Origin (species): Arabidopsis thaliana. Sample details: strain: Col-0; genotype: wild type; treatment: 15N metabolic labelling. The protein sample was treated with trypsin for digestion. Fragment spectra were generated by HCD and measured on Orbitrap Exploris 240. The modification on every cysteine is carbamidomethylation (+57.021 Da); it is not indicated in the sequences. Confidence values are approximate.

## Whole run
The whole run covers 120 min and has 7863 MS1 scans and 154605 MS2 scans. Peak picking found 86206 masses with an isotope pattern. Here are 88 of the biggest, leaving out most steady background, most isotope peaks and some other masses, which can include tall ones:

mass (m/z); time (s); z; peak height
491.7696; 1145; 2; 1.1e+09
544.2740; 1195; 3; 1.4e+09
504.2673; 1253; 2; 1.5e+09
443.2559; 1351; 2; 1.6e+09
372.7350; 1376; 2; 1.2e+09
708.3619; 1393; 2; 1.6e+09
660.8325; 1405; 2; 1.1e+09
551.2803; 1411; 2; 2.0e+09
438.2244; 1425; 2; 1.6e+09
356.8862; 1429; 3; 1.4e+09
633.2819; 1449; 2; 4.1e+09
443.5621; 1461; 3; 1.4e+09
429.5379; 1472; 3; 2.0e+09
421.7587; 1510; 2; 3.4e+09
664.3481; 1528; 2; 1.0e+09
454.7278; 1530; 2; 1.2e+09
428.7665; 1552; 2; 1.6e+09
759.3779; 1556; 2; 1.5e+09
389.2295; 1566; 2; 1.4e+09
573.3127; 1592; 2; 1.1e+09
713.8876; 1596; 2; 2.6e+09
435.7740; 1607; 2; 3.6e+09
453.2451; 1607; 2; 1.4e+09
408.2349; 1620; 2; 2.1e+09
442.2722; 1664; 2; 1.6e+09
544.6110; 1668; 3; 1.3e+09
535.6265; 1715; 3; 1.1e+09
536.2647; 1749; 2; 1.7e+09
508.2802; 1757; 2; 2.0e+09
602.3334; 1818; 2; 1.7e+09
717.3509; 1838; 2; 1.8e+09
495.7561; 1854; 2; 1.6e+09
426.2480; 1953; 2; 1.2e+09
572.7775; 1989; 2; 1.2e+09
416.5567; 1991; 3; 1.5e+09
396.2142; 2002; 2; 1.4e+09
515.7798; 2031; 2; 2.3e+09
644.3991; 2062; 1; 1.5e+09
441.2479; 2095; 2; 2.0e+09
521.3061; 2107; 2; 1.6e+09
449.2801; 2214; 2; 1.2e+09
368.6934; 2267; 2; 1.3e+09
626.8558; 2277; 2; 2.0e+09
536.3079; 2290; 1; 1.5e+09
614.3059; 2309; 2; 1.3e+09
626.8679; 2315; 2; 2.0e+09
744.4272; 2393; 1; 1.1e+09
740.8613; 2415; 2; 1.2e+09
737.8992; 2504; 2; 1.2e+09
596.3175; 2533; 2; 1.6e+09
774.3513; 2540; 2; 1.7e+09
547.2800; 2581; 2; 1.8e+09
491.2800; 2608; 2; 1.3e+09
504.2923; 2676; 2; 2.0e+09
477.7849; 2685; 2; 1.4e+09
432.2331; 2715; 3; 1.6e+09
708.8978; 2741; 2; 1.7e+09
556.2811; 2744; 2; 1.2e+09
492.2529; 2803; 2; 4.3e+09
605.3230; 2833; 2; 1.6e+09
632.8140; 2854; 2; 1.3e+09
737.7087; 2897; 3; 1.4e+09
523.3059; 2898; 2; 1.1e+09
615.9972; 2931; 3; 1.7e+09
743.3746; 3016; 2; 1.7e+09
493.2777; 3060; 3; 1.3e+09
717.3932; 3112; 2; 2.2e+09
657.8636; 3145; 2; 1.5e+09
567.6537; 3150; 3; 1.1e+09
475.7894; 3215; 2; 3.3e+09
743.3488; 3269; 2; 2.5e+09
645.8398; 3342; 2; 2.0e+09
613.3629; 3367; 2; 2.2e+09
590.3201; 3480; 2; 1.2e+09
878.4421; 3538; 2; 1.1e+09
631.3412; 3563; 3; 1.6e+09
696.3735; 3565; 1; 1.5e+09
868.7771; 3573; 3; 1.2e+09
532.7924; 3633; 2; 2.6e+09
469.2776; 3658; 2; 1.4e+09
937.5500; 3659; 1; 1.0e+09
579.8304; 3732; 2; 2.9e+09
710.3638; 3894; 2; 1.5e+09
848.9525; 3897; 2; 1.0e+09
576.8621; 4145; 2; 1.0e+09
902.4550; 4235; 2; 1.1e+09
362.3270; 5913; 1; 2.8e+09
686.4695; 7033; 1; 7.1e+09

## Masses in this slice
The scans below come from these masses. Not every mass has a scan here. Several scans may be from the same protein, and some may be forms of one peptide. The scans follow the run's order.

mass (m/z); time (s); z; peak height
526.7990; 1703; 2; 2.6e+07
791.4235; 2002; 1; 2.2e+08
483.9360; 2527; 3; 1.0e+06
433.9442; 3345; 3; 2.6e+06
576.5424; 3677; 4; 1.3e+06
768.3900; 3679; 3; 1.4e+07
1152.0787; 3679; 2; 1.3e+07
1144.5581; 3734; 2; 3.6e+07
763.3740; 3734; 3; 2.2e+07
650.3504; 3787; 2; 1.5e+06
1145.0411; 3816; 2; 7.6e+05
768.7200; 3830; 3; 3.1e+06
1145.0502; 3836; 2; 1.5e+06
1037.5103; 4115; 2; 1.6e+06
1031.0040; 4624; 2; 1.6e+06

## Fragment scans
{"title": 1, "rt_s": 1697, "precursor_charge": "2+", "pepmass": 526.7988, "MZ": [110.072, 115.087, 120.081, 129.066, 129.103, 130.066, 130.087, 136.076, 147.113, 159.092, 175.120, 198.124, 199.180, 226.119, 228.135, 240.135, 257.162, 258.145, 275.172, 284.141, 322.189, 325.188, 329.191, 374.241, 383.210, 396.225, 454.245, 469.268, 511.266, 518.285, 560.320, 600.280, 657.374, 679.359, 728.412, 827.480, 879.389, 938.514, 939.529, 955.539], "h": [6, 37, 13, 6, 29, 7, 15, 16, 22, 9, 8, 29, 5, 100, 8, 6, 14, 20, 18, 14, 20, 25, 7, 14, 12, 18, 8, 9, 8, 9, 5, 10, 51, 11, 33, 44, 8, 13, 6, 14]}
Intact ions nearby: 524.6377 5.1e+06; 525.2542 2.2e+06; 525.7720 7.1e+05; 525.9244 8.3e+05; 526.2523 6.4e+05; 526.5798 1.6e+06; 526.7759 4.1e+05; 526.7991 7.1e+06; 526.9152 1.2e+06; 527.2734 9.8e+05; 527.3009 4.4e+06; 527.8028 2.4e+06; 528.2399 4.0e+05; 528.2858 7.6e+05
Peak annotations:
147.113	y1
275.172	y2
374.241	y3
560.320	y4
657.374	y5
329.191	y5++
728.412	y6
827.480	y7
955.539	y8
226.119	b2
325.188	b3
396.225	b4
679.359	b6
129.103	y1-H2O
130.087	y1-NH3
257.162	y2-H2O
258.145	y2-NH3
938.514	y8-NH3
198.124	a2
518.285	precursor-NH3++
228.135	QV internal
284.141	PW internal
383.210	PWV internal
454.245	VAPW internal
511.266	PWVQ internal
159.092	immonium W
ID: PQVAPWVQK - 0.99

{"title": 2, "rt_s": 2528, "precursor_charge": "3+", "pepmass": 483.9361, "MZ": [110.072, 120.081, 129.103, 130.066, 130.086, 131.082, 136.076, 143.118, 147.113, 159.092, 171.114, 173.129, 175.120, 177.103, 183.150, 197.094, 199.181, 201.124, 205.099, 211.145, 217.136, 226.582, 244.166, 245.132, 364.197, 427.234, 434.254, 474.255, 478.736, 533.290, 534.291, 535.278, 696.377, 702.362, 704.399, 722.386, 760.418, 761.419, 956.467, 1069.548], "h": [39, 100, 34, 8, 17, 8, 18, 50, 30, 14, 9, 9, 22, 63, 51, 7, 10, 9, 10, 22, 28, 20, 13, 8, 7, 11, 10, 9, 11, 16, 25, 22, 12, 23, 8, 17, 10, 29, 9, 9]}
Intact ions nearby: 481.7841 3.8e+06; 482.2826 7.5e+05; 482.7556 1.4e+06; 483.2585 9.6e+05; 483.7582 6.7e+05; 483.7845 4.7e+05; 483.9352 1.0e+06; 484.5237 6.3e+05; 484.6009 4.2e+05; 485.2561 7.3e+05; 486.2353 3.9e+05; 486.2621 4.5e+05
Peak annotations:
147.113	y1
956.467	y8
478.736	y8++
1069.548	y9
535.278	y9++
427.234	y11+++
171.114	b2
129.103	y1-H2O
130.086	y1-NH3
143.118	a2
110.072	immonium H
ID: GLPIIGNLHQMEK - 0.90

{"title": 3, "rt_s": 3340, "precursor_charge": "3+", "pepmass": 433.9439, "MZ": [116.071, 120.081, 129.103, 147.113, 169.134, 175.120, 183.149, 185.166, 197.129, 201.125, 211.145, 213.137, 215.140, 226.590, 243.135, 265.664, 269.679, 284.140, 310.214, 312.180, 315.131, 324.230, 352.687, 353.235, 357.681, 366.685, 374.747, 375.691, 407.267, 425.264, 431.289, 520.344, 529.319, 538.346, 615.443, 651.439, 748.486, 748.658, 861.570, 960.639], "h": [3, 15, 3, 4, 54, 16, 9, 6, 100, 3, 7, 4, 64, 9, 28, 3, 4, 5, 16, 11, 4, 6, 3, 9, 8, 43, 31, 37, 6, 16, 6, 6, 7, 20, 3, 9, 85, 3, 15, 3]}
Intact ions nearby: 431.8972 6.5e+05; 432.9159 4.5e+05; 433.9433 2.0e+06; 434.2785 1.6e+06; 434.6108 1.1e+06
Peak annotations:
175.120	y1
312.180	y2
425.264	y3
213.137	y3++
538.346	y4
269.679	y4++
748.486	y6
374.747	y6++
861.570	y7
431.289	y7++
960.639	y8
353.235	y9+++
243.135	b2
215.140	a2
169.134	PV-CO internal
183.149	IP-CO internal
197.129	PV internal
211.145	IP internal
310.214	PVI internal
324.230	IPI internal
407.267	PVIP internal
ID: LEPVIPILLHR - 0.99

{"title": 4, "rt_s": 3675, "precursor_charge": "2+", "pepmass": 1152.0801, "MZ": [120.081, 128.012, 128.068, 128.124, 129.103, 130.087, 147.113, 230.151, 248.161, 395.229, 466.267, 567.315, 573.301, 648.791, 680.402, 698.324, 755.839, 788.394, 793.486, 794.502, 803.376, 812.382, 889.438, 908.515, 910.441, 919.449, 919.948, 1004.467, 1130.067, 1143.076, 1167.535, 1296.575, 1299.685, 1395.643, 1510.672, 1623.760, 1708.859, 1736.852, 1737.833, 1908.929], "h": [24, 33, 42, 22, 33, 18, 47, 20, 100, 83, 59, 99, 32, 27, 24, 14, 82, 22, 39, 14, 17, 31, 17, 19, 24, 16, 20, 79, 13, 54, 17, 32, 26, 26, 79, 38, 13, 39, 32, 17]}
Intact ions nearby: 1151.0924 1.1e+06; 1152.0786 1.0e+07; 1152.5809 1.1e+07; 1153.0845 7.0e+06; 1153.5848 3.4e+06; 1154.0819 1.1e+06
Peak annotations:
147.113	y1
248.161	y2
395.229	y3
466.267	y4
567.315	y5
680.402	y6
793.486	y7
908.515	y8
1299.685	y11
573.301	b5
788.394	b7
889.438	b8
1004.467	b9
1167.535	b10
1296.575	b11
648.791	b11++
1395.643	b12
698.324	b12++
1510.672	b13
755.839	b13++
1623.760	b14
812.382	b14++
1736.852	b15
919.449	b16++
1908.929	b17
129.103	y1-H2O
130.087	y1-NH3
230.151	y2-H2O
803.376	b14-H2O++
910.441	b16-H2O++
1143.076	precursor-H2O++
120.081	immonium F
919.948	b16++ M+1
ID: SRETVSQTDYEVDLITAFTK - 0.99

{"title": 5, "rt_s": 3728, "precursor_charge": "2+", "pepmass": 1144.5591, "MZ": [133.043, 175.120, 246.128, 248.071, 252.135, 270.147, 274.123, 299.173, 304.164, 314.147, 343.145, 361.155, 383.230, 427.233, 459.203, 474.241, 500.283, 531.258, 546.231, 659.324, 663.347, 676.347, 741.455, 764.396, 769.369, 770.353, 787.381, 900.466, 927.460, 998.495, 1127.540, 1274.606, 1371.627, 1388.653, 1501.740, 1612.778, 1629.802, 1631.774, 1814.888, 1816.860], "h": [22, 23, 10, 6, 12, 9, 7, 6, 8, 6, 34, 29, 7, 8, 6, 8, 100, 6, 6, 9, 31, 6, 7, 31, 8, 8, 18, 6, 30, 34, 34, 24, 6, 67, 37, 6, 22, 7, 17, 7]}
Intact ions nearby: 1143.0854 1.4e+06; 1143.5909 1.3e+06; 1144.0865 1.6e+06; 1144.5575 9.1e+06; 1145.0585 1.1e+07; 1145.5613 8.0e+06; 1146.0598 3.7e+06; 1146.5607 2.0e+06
Peak annotations:
175.120	y1
304.164	y2
500.283	y4
663.347	y5
764.396	y6
927.460	y7
998.495	y8
1127.540	y9
1274.606	y10
1388.653	y11
1501.740	y12
1629.802	y13
1814.888	y15
361.155	b3
474.241	b4
531.258	b5
659.324	b6
787.381	b7
900.466	b8
1371.627	y11-NH3
1612.778	y13-NH3
343.145	b3-H2O
769.369	b7-H2O
770.353	b7-NH3
246.128	CL-CO internal
248.071	SC internal
274.123	CL internal
299.173	LGQ internal
314.147	GQQ internal
427.233	LGQQ internal
459.203	CLGQ internal
133.043	immonium C(cam)
ID: LSCLGQQINFEAYTYPVER - 0.99

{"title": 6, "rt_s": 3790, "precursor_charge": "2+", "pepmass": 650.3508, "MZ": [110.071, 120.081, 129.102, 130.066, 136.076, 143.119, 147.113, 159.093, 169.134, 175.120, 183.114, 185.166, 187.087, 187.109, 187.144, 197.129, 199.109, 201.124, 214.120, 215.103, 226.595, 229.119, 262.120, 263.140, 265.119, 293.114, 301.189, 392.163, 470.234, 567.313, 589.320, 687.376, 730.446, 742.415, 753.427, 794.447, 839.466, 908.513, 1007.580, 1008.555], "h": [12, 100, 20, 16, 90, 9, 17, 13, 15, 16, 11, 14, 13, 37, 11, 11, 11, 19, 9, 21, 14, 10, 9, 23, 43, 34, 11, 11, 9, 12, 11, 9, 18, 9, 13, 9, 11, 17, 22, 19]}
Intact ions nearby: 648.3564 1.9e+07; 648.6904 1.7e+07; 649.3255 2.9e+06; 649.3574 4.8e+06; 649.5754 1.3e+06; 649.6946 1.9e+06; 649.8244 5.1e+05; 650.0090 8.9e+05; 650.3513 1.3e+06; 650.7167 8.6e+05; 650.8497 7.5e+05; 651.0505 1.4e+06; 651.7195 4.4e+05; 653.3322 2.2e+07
Against scan 4, the neutral mass is about 1003.46 Da lighter. The peaks in common include that scan's y1, y5 and y8. Moved by the same mass: scan 4's b11 to 293.114 (b2 here).
Peak annotations:
147.113	y1
567.313	y5
908.513	y8
1007.580	y9
293.114	b2
129.102	y1-H2O
265.119	a2
187.109	VD-CO internal
201.124	EV-CO internal
215.103	VD internal
229.119	EV internal
120.081	immonium F
136.076	immonium Y
ID: YEVDLITAFTK - 0.70; else something unlisted - 0.30

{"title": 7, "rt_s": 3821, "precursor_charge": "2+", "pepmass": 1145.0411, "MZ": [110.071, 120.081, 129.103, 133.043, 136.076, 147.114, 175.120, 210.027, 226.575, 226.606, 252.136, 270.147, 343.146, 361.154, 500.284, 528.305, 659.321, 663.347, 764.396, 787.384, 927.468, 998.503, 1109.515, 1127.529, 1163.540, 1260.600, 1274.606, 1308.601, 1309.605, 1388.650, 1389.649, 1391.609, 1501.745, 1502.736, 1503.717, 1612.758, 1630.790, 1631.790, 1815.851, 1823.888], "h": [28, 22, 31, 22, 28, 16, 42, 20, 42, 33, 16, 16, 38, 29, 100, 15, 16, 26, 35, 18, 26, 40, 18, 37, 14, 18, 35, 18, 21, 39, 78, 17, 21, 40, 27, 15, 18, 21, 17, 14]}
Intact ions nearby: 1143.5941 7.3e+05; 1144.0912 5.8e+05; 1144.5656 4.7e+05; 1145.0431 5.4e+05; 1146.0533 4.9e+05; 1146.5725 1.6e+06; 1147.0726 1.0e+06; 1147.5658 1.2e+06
Compared with scan 5, this peptide measures about 0.96 Da heavier. Recurring here: that scan's y1, y4, y5, y6, y7, y8, y9 and y10. Shifted by that mass: scan 5's y12 to 1502.736, y13 to 1630.790, y15 to 1815.851.
Peak annotations:
175.120	y1
500.284	y4
663.347	y5
764.396	y6
927.468	y7
998.503	y8
1127.529	y9
1274.606	y10
1389.649	y11
1502.736	y12
1630.790	y13
1815.851	y15
361.154	b3
659.321	b6
787.384	b7
1109.515	y9-H2O
1612.758	y13-H2O
343.146	b3-H2O
120.081	immonium F
133.043	immonium C(cam)
136.076	immonium Y
1631.790	y13 M+1
ID: LSCLGQQIN(+0.98)FEAYTYPVER - 0.85; else LSCLGQQ(+0.98)INFEAYTYPVER - 0.10
Too few site-determining ions to place the modification firmly.

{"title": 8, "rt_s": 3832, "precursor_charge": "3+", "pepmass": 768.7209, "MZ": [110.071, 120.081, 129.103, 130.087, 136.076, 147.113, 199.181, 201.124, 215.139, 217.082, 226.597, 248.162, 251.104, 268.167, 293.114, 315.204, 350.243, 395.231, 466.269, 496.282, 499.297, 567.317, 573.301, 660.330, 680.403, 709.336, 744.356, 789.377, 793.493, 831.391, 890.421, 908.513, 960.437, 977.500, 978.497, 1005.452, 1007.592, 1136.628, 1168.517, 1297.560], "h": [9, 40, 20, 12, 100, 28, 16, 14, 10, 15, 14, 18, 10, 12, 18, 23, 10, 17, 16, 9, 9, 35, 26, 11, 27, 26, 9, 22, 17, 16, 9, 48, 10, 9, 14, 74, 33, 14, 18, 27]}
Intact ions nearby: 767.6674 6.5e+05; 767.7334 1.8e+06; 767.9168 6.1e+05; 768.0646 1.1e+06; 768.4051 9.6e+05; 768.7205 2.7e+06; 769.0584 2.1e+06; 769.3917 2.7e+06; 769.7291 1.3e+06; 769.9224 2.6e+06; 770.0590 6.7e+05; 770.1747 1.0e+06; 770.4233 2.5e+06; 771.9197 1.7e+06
Relative to scan 4, the neutral mass is about 1.00 Da heavier. The peaks in common include scan 4's y1, y2, y3, y4, y5, y6, y7 and y8. Shifted by that mass: scan 4's b7 to 789.377, b8 to 890.421, b9 to 1005.452, b10 to 1168.517, b11 to 1297.560.
Peak annotations:
147.113	y1
248.162	y2
395.231	y3
466.269	y4
567.317	y5
680.403	y6
793.493	y7
908.513	y8
1136.628	y10
573.301	b5
660.330	b6
789.377	b7
890.421	b8
1005.452	b9
1168.517	b10
1297.560	b11
129.103	y1-H2O
130.087	y1-NH3
201.124	TV internal
215.139	IT internal
217.082	SQ(+0.98) internal
293.114	YE internal
120.081	immonium F
136.076	immonium Y
ID: SRETVSQ(+0.98)TDYEVDLITAFTK - 0.99

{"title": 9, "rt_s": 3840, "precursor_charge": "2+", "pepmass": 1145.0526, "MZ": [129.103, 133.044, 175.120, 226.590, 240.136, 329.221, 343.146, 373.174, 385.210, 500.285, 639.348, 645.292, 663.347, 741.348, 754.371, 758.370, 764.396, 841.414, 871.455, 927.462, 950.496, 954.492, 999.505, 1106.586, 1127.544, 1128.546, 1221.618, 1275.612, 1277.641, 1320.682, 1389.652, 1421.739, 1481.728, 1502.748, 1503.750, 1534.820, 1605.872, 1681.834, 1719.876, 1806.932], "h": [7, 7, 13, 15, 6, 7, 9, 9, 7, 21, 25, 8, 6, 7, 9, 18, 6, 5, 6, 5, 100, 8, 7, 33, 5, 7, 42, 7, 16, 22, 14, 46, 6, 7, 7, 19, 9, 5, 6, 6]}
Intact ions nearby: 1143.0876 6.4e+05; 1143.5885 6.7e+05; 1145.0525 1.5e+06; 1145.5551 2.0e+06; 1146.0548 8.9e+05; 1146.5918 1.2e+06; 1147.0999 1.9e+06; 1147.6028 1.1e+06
Same precursor as scan 7 and at about the same time. Recurring here: scan 7's y1, y4, y5, y6, y7 and y9.
Peak annotations:
175.120	y1
500.285	y4
663.347	y5
764.396	y6
927.462	y7
1127.544	y9
343.146	b3-H2O
133.044	immonium C(cam)
1128.546	y9 M+1
ID: LSCLGQQIN(+0.98)FEAYTYPVER - 0.70; else something unlisted - 0.30

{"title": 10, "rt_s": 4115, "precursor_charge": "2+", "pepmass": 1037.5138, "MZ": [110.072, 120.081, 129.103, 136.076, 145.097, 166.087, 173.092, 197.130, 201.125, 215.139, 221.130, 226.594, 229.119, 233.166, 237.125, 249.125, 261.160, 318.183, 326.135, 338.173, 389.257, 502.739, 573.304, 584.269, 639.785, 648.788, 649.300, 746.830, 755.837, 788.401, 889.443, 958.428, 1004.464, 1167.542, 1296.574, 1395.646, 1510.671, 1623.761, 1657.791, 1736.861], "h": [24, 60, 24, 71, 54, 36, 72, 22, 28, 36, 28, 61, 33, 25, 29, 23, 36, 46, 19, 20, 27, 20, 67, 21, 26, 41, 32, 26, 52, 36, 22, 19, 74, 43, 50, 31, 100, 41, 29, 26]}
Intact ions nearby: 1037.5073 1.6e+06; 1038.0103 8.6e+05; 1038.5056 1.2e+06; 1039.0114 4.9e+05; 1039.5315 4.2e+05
Relative to scan 4, this peptide measures about 229.13 Da lighter. Shared peaks include that scan's b10, b11, b11++, b12, b13, b13++, b14 and b15. Moved by the same mass: scan 4's y5 to 338.173 (y3 here).
Peak annotations:
166.087	y1
237.125	y2
338.173	y3
573.304	b5
788.401	b7
889.443	b8
1004.464	b9
502.739	b9++
1167.542	b10
584.269	b10++
1296.574	b11
648.788	b11++
1395.646	b12
1510.671	b13
755.837	b13++
1623.761	b14
1736.861	b15
639.785	b11-H2O++
746.830	b13-H2O++
145.097	TA-CO internal
173.092	TA internal
197.130	IT-H2O internal
201.125	TV internal
215.139	IT internal
229.119	EV internal
120.081	immonium F
136.076	immonium Y
ID: SRETVSQTDYEVDLITAF - 0.99

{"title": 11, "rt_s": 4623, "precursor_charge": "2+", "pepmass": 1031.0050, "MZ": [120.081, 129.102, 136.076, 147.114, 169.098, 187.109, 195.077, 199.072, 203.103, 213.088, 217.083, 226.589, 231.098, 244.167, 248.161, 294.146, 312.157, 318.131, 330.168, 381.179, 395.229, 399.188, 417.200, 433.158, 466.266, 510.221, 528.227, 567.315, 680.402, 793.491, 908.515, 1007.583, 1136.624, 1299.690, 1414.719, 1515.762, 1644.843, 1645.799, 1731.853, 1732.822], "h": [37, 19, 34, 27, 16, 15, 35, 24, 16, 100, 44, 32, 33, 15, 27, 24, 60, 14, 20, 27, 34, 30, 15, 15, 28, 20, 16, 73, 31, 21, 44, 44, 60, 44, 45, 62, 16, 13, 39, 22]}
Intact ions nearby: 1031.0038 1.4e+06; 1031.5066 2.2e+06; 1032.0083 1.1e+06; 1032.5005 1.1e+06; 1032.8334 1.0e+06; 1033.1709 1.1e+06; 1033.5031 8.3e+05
Against scan 8, the neutral mass is about 243.15 Da lighter. The peaks in common include scan 8's y2, y3, y4, y5, y6, y7, y8 and y10.
Peak annotations:
147.114	y1
248.161	y2
395.229	y3
466.266	y4
567.315	y5
680.402	y6
793.491	y7
908.515	y8
1007.583	y9
1136.624	y10
1299.690	y11
1414.719	y12
1515.762	y13
1731.853	y15
231.098	b2
330.168	b3
417.200	b4
129.102	y1-H2O
213.088	b2-H2O
312.157	b3-H2O
399.188	b4-H2O
528.227	b5-H2O
203.103	a2
169.098	VS-H2O internal
187.109	VS internal
199.072	SQ(+0.98)-H2O internal
217.083	SQ(+0.98) internal
318.131	SQ(+0.98)T internal
433.158	SQ(+0.98)TD internal
120.081	immonium F
136.076	immonium Y
ID: ETVSQ(+0.98)TDYEVDLITAFTK - 0.95

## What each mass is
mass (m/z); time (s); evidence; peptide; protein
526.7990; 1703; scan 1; PQVAPWVQK; TL29
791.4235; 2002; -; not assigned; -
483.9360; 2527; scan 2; GLPIIGNLHQMEK; CYP83B1
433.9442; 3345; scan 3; LEPVIPILLHR; CYP83B1
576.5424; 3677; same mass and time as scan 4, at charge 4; SRETVSQTDYEVDLITAFTK; TL29
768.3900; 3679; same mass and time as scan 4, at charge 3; SRETVSQTDYEVDLITAFTK; TL29
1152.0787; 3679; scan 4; SRETVSQTDYEVDLITAFTK; TL29
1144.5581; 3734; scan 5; LSCLGQQINFEAYTYPVER; TL29
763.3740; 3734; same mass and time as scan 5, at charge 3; LSCLGQQINFEAYTYPVER; TL29
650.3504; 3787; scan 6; YEVDLITAFTK (uncertain); TL29, if the peptide is right
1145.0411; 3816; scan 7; LSCLGQQIN(+0.98)FEAYTYPVER (site uncertain); TL29
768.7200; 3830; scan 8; SRETVSQ(+0.98)TDYEVDLITAFTK; TL29
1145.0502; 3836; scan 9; LSCLGQQIN(+0.98)FEAYTYPVER (uncertain); TL29, if the peptide is right
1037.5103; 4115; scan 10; SRETVSQTDYEVDLITAF; TL29
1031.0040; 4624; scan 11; ETVSQ(+0.98)TDYEVDLITAFTK; TL29

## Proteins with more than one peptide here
- Scans 1, 4, 5, 7, 8, 10 and 11: 5 peptides of Thylakoid lumenal 29 kDa protein, chloroplastic (TL29, P82281). These scans cover residues 291-299 and 303-341 of its 349 residues. Scans 6 and 9 may belong here too.
- Scans 2 and 3: 2 peptides of Cytochrome P450 83B1 (CYP83B1, O65782). These scans cover residues 35-47 and 360-370 of its 499 residues.